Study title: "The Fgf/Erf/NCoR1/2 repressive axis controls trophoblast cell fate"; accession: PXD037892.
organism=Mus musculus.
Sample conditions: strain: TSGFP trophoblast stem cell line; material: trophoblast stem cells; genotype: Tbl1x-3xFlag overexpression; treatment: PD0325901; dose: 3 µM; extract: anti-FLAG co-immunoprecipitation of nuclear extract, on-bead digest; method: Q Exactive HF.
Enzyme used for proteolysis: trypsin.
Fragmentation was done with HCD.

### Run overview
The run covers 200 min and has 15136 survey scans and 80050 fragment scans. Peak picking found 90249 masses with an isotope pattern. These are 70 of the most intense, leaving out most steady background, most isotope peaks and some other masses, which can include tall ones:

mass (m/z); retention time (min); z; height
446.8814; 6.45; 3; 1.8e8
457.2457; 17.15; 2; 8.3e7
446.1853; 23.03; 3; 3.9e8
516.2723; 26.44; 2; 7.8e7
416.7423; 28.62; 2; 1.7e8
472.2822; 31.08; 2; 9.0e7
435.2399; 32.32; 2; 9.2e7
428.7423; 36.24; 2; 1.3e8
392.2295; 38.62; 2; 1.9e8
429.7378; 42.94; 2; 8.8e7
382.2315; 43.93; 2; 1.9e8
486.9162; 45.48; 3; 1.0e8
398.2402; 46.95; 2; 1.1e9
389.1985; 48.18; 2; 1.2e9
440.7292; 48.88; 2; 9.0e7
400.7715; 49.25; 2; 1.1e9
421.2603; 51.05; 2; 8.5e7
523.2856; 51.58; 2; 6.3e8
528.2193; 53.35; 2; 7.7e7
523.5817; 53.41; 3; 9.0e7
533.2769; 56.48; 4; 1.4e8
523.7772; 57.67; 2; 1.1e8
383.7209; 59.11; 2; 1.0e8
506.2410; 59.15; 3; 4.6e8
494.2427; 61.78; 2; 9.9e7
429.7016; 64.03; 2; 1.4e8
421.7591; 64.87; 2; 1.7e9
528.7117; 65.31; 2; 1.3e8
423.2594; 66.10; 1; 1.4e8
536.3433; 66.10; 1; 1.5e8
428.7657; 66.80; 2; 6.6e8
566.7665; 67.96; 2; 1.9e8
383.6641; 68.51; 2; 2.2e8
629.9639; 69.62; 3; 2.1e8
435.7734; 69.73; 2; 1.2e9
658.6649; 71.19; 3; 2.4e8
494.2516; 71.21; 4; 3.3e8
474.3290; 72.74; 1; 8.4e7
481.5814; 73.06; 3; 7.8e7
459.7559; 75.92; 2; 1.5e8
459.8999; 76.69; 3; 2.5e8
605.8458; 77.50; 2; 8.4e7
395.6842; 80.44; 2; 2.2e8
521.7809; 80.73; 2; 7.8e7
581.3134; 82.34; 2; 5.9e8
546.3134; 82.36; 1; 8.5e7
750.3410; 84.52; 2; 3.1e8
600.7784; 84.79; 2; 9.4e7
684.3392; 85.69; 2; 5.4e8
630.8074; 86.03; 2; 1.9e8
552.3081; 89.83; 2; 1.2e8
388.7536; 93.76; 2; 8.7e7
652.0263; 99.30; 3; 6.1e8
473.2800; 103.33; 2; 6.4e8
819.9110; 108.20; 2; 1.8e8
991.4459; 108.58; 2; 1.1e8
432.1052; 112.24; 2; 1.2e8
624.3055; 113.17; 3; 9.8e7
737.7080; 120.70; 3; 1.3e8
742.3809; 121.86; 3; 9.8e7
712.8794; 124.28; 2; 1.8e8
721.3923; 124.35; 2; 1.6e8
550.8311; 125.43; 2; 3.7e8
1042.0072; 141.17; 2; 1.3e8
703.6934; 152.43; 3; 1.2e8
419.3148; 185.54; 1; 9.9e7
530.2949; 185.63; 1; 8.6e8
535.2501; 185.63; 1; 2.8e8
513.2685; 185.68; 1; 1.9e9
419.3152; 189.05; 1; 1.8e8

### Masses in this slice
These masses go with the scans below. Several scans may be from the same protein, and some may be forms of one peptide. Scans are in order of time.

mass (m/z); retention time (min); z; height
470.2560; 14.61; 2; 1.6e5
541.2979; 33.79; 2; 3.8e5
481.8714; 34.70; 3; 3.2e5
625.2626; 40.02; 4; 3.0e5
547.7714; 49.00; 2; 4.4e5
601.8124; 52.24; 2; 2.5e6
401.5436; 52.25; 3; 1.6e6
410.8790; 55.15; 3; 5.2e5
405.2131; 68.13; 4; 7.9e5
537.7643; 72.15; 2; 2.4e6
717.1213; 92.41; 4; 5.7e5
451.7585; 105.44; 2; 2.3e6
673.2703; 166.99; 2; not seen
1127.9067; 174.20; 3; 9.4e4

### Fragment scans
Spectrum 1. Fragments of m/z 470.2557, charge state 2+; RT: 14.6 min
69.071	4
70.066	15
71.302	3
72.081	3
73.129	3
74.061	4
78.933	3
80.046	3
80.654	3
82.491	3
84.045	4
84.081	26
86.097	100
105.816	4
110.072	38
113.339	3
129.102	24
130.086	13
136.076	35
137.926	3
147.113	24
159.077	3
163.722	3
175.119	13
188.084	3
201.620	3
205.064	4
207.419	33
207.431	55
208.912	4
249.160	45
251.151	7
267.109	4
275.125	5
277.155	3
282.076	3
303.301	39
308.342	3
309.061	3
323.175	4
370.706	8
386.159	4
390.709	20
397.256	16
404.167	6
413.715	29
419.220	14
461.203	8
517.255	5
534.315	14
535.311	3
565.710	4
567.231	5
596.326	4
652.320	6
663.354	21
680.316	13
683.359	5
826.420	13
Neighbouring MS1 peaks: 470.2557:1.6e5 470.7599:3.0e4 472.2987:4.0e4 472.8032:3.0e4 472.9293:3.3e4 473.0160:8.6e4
Peak labels:
| m/z | ion |
|---|---|
| 86.097 | Imm-L/I |
| 249.160 | a_2 |
| 110.072 | Imm-H |
| 136.076 | Imm-Y |
| 413.715 | y_6++ |
| 84.081 | Imm-K-NH3 |
| 147.113 | y_1 |
| 129.102 | y_1-H2O |
| 663.354 | y_5 |
| 397.256 | y_3 |
| 534.315 | y_4 |
| 130.086 | y_1-NH3 |
| 680.316 | b_5 |
| 826.420 | y_6 |
| 251.151 | HI internal |
| 652.320 | a_5 |
| 404.167 | EHH internal |
| 275.125 | HH internal |
| 567.231 | YEHH internal |
| 517.255 | EHHI internal |
| 84.045 | Imm-E-H2O |
| 386.159 | EHH-H2O internal |
| 323.175 | y_5-H2O++ |
| 267.109 | EH internal |
| 277.155 | b_2 |
Candidate: IYEHHIK
Assignment confidence: secure, 99%

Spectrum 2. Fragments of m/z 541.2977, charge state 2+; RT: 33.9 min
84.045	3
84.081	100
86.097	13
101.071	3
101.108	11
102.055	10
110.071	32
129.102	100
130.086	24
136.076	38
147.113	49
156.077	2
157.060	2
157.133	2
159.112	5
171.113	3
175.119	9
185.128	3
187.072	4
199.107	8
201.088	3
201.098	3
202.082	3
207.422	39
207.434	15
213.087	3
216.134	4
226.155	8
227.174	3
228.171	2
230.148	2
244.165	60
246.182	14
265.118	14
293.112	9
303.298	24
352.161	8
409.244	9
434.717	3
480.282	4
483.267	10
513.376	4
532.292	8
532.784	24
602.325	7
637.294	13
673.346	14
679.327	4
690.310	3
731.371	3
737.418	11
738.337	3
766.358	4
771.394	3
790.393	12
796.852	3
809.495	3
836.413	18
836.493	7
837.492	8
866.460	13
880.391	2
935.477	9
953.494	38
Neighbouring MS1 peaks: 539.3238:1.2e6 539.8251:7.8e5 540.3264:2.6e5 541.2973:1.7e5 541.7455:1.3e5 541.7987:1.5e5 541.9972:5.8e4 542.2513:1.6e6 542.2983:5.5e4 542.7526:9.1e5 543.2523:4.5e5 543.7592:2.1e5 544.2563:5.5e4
Peak labels:
| m/z | ion |
|---|---|
| 129.102 | y_1-H2O |
| 84.081 | Imm-K-NH3 |
| 147.113 | y_1 |
| 136.076 | Imm-Y |
| 953.494 | y_9 |
| 532.784 | precursor-NH3++ |
| 130.086 | y_1-NH3 |
| 836.413 | b_8 |
| 246.182 | y_2 |
| 673.346 | b_7 |
| 866.460 | y_8 |
| 86.097 | Imm-L/I |
| 101.108 | a_1 |
| 737.418 | y_7 |
| 102.055 | Imm-E |
| 409.244 | y_3 |
| 935.477 | b_9 |
| 532.292 | precursor-H2O++ |
| 199.107 | b_2-NH3 |
| 480.282 | y_4 |
| 216.134 | b_2 |
| 84.045 | Imm-E-H2O |
| 228.171 | y_2-H2O |
Candidate: KSEGSLAYVK
Assignment confidence: secure, 99%

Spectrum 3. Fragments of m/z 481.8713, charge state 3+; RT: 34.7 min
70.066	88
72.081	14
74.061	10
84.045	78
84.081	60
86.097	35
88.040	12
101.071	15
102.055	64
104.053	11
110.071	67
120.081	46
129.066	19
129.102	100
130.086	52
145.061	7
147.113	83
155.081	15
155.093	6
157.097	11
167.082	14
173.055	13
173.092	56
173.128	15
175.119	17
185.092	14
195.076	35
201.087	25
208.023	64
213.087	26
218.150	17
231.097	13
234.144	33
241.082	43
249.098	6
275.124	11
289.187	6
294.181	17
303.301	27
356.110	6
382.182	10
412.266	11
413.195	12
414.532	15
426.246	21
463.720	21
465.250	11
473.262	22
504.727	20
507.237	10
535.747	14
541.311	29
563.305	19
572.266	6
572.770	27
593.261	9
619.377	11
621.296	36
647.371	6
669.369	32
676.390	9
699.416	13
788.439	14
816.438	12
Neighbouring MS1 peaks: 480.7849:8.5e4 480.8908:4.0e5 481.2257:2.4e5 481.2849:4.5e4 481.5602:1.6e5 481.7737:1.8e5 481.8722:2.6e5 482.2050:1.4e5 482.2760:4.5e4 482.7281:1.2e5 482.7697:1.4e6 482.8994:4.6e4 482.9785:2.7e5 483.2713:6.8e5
Peak labels:
| m/z | ion |
|---|---|
| 129.102 | y_1-H2O |
| 147.113 | y_1 |
| 84.045 | Imm-E-H2O |
| 110.071 | Imm-H |
| 102.055 | a_1 |
| 84.081 | Imm-K-NH3 |
| 130.086 | y_1-NH3 |
| 241.082 | b_2-H2O |
| 86.097 | Imm-L/I |
| 463.720 | y_8++ |
| 426.246 | y_4 |
| 563.305 | y_5 |
| 218.150 | y_2 |
| 535.747 | y_10++ |
| 231.097 | a_2 |
| 413.195 | y_7++ |
| 88.040 | Imm-D |
| 74.061 | y_1++ |
| 507.237 | y_9++ |
| 676.390 | y_6 |
| 593.261 | y_11++ |
| 356.110 | b_3-H2O |
| 289.187 | y_3 |
Candidate: EEDGSTC[+45.9877]LHHAAK
Assignment confidence: secure, 99%

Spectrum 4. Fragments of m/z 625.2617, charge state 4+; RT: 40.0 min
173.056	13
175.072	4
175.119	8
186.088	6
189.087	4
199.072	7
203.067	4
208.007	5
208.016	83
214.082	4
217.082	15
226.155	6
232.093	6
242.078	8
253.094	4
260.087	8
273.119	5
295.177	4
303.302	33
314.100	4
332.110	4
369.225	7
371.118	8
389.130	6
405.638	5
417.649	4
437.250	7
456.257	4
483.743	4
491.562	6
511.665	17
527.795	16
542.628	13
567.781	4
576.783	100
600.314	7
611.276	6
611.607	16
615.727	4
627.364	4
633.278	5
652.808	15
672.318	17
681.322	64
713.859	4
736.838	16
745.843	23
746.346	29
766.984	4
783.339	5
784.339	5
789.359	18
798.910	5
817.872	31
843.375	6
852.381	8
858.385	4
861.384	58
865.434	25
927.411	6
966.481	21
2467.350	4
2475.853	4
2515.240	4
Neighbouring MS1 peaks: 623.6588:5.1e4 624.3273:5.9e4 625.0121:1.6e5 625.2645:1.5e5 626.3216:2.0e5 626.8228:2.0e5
Peak labels:
| m/z | ion |
|---|---|
| 681.322 | y_13++ |
| 861.384 | y_17++ |
| 817.872 | y_16++ |
| 746.346 | y_14++ 13C |
| 865.434 | y_7 |
| 745.843 | y_14++ |
| 966.481 | y_8 |
| 789.359 | y_15++ |
| 672.318 | y_13-H2O++ |
| 736.838 | y_14-H2O++ |
| 652.808 | y_12++ |
| 217.082 | SE internal |
| 173.056 | b_2 |
| 852.381 | y_17-H2O++ |
| 371.118 | b_4-H2O |
| 175.119 | y_1 |
| 242.078 | b_3-H2O |
| 260.087 | b_3 |
| 199.072 | SE-H2O internal |
| 600.314 | y_4 |
| 437.250 | y_3 |
| 186.088 | GQ internal |
| 389.130 | b_4 |
| 232.093 | a_3 |
| 273.119 | SGQ internal |
| 332.110 | SED internal |
| 483.743 | y_8++ |
| 175.072 | DS-CO internal |
| 189.087 | SE-CO internal |
| 203.067 | DS internal |
| 314.100 | SED-H2O internal |
Candidate: DGSEDSGQSGSEGGSGHTGAHYVYR selected as M+1
Assignment confidence: secure, 99%

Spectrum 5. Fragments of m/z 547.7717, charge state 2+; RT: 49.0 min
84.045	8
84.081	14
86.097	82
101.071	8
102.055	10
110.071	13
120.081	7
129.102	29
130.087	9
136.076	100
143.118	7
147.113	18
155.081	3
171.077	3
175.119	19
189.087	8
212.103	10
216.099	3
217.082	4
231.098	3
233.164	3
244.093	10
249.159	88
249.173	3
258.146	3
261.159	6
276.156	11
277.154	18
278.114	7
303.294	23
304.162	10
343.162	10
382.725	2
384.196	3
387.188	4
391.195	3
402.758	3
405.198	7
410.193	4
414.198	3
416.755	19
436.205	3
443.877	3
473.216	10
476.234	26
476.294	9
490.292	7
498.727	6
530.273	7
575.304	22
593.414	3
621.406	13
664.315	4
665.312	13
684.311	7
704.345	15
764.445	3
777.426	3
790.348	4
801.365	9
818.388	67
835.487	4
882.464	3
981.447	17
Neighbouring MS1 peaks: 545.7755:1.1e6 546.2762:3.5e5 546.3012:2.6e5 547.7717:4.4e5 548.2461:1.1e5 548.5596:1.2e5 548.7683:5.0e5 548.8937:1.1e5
Peak labels:
| m/z | ion |
|---|---|
| 136.076 | Imm-Y |
| 249.159 | a_2 |
| 86.097 | Imm-L/I |
| 818.388 | y_7 |
| 129.102 | y_1-H2O |
| 476.234 | y_4 |
| 575.304 | y_5 |
| 147.113 | y_1 |
| 277.154 | b_2 |
| 981.447 | y_8 |
| 704.345 | y_6 |
| 84.081 | Imm-K-NH3 |
| 276.156 | y_2 |
| 102.055 | Imm-E |
| 343.162 | NEV internal |
| 244.093 | NE internal |
| 130.087 | y_1-NH3 |
| 84.045 | Imm-E-H2O |
| 278.114 | YN internal |
| 405.198 | y_3 |
| 387.188 | y_3-H2O |
| 258.146 | y_2-H2O |
| 216.099 | NE-CO internal |
| 414.198 | NEVA internal |
| 391.195 | b_3 |
Candidate: LYNEVAEEK
Assignment confidence: secure, 99%

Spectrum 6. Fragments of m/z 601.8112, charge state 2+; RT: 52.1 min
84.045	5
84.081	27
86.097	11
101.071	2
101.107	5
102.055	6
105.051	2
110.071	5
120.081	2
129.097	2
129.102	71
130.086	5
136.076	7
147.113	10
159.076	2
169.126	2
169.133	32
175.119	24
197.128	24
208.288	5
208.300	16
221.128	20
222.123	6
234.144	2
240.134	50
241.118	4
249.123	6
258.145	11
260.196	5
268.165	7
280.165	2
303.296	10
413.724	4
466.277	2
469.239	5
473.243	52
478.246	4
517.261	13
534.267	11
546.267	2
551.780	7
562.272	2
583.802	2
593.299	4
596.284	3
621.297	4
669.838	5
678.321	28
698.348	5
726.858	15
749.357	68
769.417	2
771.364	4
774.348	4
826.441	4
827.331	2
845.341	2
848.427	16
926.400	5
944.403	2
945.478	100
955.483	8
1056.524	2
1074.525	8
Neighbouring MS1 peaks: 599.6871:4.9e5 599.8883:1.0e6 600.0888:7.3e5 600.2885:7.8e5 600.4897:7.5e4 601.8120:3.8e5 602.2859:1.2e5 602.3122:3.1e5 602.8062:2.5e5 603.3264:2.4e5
Peak labels:
| m/z | ion |
|---|---|
| 945.478 | y_9 |
| 749.357 | y_7 |
| 473.243 | y_9++ |
| 240.134 | b_2-H2O |
| 169.133 | PV-CO internal |
| 678.321 | y_6 |
| 84.081 | Imm-K-NH3 |
| 175.119 | y_1 |
| 197.128 | PV internal |
| 848.427 | y_8 |
| 258.145 | b_2 |
| 534.267 | y_4 |
| 1074.525 | y_10 |
| 268.165 | PVA internal |
| 102.055 | Imm-E |
| 101.107 | a_1 |
| 84.045 | Imm-E-H2O |
| 593.299 | precursor-NH3++ |
| 621.297 | y_5 |
| 241.118 | b_2-NH3 |
| 120.081 | Imm-F |
Candidate: KEPVAGSPFDR
Assignment confidence: secure, 99%

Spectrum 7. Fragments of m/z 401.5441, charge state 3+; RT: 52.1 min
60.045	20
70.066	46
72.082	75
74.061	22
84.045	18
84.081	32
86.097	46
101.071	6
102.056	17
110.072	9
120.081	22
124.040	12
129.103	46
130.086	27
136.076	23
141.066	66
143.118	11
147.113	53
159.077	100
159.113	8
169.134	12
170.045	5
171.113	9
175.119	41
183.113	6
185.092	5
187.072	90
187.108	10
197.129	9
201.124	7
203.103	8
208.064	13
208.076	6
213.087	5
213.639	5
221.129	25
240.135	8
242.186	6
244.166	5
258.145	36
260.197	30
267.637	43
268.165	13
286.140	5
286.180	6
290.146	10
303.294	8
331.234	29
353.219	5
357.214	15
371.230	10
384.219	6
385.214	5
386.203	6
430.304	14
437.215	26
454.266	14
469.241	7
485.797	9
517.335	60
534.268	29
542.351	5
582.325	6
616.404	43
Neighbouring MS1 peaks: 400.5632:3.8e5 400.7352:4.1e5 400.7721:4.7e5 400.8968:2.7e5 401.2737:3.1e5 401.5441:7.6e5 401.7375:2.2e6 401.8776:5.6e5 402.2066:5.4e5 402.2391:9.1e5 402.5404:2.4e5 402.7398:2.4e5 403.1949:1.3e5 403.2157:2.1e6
Same neutral mass as scan 6, at another charge and at about the same time. The peaks in common include that scan's b_2, y_1 and y_4.
Peak labels:
| m/z | ion |
|---|---|
| 72.082 | Imm-V |
| 70.066 | Imm-P |
| 267.637 | y_4++ |
| 175.119 | y_1 |
| 258.145 | b_2 |
| 84.081 | Imm-K-NH3 |
| 534.268 | y_4 |
| 437.215 | y_3 |
| 120.081 | Imm-F |
| 60.045 | Imm-S |
| 84.045 | Imm-E-H2O |
| 102.056 | Imm-E |
| 454.266 | b_4 |
| 268.165 | PVA internal |
| 290.146 | y_2 |
| 240.135 | b_2-H2O |
| 582.325 | b_6 |
Candidate: KEPVAGSPFDR
Assignment confidence: secure, 99%

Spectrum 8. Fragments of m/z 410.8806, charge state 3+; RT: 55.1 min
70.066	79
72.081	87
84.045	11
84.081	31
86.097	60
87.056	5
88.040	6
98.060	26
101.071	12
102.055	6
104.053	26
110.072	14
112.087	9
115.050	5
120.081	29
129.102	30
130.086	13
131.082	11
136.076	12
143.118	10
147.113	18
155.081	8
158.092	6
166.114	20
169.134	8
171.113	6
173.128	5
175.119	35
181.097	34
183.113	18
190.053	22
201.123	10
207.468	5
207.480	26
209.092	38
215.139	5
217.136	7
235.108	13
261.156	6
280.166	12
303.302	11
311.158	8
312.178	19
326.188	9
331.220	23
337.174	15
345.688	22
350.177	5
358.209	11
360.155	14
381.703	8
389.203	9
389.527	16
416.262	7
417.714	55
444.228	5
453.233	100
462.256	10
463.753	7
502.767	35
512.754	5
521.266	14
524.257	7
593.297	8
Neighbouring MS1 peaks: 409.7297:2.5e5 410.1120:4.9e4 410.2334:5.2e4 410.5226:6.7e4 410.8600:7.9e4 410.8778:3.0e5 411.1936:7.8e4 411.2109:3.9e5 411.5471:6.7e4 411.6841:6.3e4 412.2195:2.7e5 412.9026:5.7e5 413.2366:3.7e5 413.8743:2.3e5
Peak labels:
| m/z | ion |
|---|---|
| 453.233 | y_8++ |
| 72.081 | Imm-V |
| 70.066 | Imm-P |
| 417.714 | y_7++ |
| 209.092 | b_2-H2O |
| 175.119 | y_1 |
| 502.767 | y_9++ |
| 120.081 | Imm-F |
| 331.220 | y_2 |
| 345.688 | y_5++ |
| 166.114 | y_2++ |
| 337.174 | y_5-NH3++ |
| 360.155 | PFD internal |
| 84.045 | Imm-E-H2O |
| 143.118 | VA-CO internal |
| 389.203 | y_6++ |
| 112.087 | Imm-R-NH3 |
| 158.092 | y_1-NH3 |
| 102.055 | a_1 |
| 88.040 | Imm-D |
| 171.113 | VA internal |
| 444.228 | y_8-H2O++ |
Candidate: EPVAGSPFDRR
Assignment confidence: secure, 99%

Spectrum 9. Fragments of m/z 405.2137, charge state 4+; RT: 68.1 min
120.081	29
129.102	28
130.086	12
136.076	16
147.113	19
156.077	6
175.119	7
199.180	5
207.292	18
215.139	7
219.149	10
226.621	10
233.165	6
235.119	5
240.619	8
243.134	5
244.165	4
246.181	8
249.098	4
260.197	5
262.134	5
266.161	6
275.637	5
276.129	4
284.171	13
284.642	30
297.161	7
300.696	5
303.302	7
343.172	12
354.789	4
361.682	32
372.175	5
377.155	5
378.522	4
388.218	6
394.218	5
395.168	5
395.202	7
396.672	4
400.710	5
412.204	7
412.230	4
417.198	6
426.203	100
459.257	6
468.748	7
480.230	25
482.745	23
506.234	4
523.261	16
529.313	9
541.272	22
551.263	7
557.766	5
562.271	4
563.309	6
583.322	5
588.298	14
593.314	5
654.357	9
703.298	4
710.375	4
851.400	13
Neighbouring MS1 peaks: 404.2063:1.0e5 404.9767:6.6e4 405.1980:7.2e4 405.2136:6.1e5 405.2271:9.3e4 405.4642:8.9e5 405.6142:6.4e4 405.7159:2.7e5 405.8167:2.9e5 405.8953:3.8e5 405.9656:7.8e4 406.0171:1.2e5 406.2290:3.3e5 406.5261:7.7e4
Peak labels:
| m/z | ion |
|---|---|
| 426.203 | b_7++ |
| 361.682 | b_6++ |
| 129.102 | y_1-H2O |
| 480.230 | b_4 |
| 482.745 | b_8++ |
| 541.272 | y_4 |
| 147.113 | y_1 |
| 523.261 | y_4-H2O |
| 851.400 | b_7 |
| 284.171 | y_2 |
| 130.086 | y_1-NH3 |
| 343.172 | b_3 |
| 654.357 | y_5 |
| 240.619 | b_4++ |
| 297.161 | b_5++ |
| 395.202 | y_3-NH3 |
| 215.139 | LE-CO internal |
| 266.161 | y_2-H2O |
| 417.198 | b_7-H2O++ |
| 243.134 | LE internal |
| 395.168 | EQH internal |
| 262.134 | y_4-H2O++ |
| 372.175 | LEE internal |
| 400.710 | precursor-H2O++++ |
| 394.218 | y_3-H2O |
| 593.314 | b_5 |
| 377.155 | EQH-H2O internal |
| 412.230 | y_3 |
Candidate: RADHLEELLEQHK
Assignment confidence: secure, 99%

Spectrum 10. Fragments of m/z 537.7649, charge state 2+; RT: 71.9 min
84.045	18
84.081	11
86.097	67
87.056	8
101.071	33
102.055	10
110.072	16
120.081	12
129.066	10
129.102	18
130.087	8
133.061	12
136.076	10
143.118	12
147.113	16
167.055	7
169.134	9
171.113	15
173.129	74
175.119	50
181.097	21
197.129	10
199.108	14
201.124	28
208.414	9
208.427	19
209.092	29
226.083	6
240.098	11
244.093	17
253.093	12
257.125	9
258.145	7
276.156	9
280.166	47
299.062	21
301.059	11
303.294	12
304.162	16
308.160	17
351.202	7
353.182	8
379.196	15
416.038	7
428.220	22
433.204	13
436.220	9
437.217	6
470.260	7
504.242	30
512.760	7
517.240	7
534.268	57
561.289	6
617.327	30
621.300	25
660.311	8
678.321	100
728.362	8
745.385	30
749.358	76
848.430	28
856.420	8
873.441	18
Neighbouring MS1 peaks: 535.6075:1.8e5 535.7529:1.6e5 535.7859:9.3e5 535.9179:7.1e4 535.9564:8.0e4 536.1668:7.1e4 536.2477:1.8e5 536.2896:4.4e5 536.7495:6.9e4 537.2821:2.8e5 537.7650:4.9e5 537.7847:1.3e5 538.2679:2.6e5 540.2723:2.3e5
Relative to scan 6, the neutral mass is about 128.09 Da lighter. Recurring here: that scan's y_1, y_4, y_5, y_6, y_7 and y_8.
Peak labels:
| m/z | ion |
|---|---|
| 678.321 | y_6 |
| 749.358 | y_7 |
| 534.268 | y_4 |
| 175.119 | y_1 |
| 209.092 | b_2-H2O |
| 848.430 | y_8 |
| 621.300 | y_5 |
| 84.045 | Imm-E-H2O |
| 308.160 | b_3-H2O |
| 379.196 | b_4-H2O |
| 199.108 | a_2 |
| 120.081 | Imm-F |
| 102.055 | a_1 |
| 436.220 | b_5-H2O |
| 660.311 | y_6-H2O |
| 517.240 | y_4-NH3 |
| 437.217 | y_3 |
Candidate: EPVAGSPFDR
Assignment confidence: secure, 99%
Likely interfering peptide: SLQQLAEER, 2+, precursor 537.28. Ions: b_2 201.124, y_2 304.162, y_3 433.204, y_4 504.242, y_5 617.327, y_6 745.385, y_7 873.441

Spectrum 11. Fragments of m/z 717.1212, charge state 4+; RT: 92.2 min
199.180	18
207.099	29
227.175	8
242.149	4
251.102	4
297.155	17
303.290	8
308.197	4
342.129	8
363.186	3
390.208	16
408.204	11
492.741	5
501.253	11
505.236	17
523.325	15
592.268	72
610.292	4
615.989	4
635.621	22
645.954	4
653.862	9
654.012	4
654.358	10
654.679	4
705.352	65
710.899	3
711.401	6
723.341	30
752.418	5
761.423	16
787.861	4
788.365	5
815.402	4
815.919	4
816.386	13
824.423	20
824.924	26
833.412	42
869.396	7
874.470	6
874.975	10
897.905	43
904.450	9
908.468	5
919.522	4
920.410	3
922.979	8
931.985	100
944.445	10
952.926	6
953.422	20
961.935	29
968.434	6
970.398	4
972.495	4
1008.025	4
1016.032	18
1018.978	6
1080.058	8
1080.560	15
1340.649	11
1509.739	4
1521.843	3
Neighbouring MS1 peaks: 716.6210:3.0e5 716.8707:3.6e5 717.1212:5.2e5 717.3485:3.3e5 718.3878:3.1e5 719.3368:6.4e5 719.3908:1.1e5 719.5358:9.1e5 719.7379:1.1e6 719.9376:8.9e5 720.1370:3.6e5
Peak labels:
| m/z | ion |
|---|---|
| 931.985 | b_18++ |
| 592.268 | y_5 |
| 705.352 | y_6 |
| 833.412 | y_7 |
| 1016.032 | b_20++ |
| 505.236 | y_4 |
| 297.155 | PAQ internal |
| 390.208 | y_3 |
| 761.423 | b_15++ |
| 1080.560 | b_21++ 13C |
| 523.325 | b_5 |
| 816.386 | y_7-NH3 |
| 408.204 | y_7-H2O++ |
| 501.253 | y_9++ |
| 654.358 | b_13++ |
| 874.975 | b_17++ 13C |
| 904.450 | y_8 |
| 1080.058 | b_21++ |
| 922.979 | b_18-H2O++ |
| 342.129 | PED internal |
| 711.401 | b_14++ 13C |
| 874.470 | b_17++ |
| 492.741 | y_9-NH3++ |
| 752.418 | b_15-H2O++ |
| 919.522 | b_9 |
| 654.012 | b_19+++ |
| 815.402 | y_7-H2O |
| 242.149 | QL internal |
| 308.197 | PPL internal |
| 710.899 | b_14++ |
| 1521.843 | b_15 |
Candidate: KSPPLPPTTPGPHLTPEDPAQLSDSQR selected as M+2
Assignment confidence: secure, 99%

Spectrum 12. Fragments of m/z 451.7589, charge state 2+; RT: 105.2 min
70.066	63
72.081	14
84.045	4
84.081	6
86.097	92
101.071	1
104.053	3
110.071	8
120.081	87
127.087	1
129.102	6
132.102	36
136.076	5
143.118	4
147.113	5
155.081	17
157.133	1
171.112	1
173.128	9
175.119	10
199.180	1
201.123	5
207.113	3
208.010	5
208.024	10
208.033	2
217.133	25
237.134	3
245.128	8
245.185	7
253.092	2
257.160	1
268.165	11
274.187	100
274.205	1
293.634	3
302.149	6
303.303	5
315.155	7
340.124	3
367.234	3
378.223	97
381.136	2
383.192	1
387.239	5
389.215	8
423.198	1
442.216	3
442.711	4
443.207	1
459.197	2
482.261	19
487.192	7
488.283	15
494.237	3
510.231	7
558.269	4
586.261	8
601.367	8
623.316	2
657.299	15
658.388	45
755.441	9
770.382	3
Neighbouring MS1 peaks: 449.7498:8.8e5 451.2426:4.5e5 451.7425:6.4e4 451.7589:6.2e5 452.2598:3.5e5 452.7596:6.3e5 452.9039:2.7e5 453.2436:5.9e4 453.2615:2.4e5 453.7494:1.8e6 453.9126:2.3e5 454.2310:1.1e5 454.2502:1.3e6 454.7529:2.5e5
Peak labels:
| m/z | ion |
|---|---|
| 274.187 | y_2 |
| 378.223 | y_7++ |
| 86.097 | Imm-L/I |
| 120.081 | Imm-F |
| 70.066 | Imm-P |
| 658.388 | y_6 |
| 217.133 | a_2 |
| 482.261 | PGLVD internal |
| 155.081 | PG internal |
| 488.283 | y_4 |
| 72.081 | Imm-V |
| 268.165 | PGL internal |
| 175.119 | y_1 |
| 755.441 | y_7 |
| 389.215 | y_3 |
| 245.128 | b_2 |
| 601.367 | y_5 |
| 302.149 | b_3 |
| 143.118 | GL-CO internal |
| 367.234 | PGLV internal |
| 171.112 | GL internal |
| 127.087 | PG-CO internal |
| 257.160 | y_2-NH3 |
Candidate: FPGLVDVR
Assignment confidence: secure, 99%

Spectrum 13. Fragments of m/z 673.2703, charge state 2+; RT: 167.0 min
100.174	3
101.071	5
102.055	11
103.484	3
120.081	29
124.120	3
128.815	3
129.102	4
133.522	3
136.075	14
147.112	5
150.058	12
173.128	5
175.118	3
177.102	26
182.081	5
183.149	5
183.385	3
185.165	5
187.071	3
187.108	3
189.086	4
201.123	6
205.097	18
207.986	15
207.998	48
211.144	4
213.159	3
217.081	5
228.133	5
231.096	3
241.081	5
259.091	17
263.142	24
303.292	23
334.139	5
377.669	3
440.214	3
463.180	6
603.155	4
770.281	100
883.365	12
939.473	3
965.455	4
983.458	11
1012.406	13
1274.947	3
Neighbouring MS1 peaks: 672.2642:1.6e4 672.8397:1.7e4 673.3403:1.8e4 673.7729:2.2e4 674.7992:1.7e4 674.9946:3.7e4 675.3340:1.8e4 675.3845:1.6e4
Peak labels:
| m/z | ion |
|---|---|
| 770.281 | y_6 |
| 120.081 | Imm-F |
| 177.102 | a_2 |
| 205.097 | b_2 |
| 259.091 | EE internal |
| 1012.406 | y_8 |
| 883.365 | y_7 |
| 102.055 | Imm-E |
| 463.180 | b_4 |
| 183.149 | LP-CO internal |
| 334.139 | b_3 |
| 241.081 | EE-H2O internal |
| 211.144 | LP internal |
| 175.118 | y_1 |
| 231.096 | EE-CO internal |
Candidate: GFEELPLC[+45.9877]SC[+45.9877]R
Assignment confidence: probable, 95%

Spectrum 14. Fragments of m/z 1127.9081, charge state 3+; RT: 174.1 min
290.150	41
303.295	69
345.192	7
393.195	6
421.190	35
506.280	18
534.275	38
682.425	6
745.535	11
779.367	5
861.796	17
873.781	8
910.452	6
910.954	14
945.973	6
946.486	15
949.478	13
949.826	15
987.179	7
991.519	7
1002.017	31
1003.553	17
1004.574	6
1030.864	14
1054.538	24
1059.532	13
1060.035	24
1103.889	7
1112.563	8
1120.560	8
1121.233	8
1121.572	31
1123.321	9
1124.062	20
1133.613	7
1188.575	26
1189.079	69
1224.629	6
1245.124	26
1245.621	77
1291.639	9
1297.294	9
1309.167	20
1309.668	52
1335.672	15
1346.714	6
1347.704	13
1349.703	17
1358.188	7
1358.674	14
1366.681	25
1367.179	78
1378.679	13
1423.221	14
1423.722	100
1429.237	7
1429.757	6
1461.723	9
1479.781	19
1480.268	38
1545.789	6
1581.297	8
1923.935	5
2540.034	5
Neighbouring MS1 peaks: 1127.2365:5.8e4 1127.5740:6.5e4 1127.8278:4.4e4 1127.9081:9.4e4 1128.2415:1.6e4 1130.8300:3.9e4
Peak labels: nothing assigned
Candidate: no peptide assigned

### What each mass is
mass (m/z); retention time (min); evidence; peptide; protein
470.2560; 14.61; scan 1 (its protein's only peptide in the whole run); IYEHHIK; Samd1 (rests on one peptide)
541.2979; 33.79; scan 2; KSEGSLAYVK; Exoc2
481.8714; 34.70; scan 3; EEDGSTC[+45.9877]LHHAAK; Ehmt2
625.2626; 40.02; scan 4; DGSEDSGQSGSEGGSGHTGAHYVYR selected as M+1; Hic2
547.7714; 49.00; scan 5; LYNEVAEEK; Cep131
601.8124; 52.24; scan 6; KEPVAGSPFDR; Hic2
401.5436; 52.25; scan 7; KEPVAGSPFDR; Hic2
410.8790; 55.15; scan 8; EPVAGSPFDRR; Hic2
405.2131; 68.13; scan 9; RADHLEELLEQHK; Cep131
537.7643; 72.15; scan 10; EPVAGSPFDR; Hic2
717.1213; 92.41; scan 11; KSPPLPPTTPGPHLTPEDPAQLSDSQR selected as M+2; Hic2
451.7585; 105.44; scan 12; FPGLVDVR; Hic2
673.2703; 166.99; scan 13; GFEELPLC[+45.9877]SC[+45.9877]R; Ehmt2
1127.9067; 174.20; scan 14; not assigned; -

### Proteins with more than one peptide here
- Scans 3 and 13: 2 peptides of Histone-lysine N-methyltransferase EHMT2 (Ehmt2, Q9Z148). These scans cover residues 472-482 and 801-813 of its 1263 residues.
- Scans 4, 6, 7, 8, 10, 11 and 12: 6 peptides of Hypermethylated in cancer 2 protein (Hic2, Q9JLZ6). These scans cover residues 175-182, 251-277, 343-354 and 408-432 of its 619 residues.
- Scans 5 and 9: 2 peptides of Centrosomal protein of 131 kDa (Cep131, Q62036). These scans cover residues 773-781 and 1041-1053 of its 1060 residues.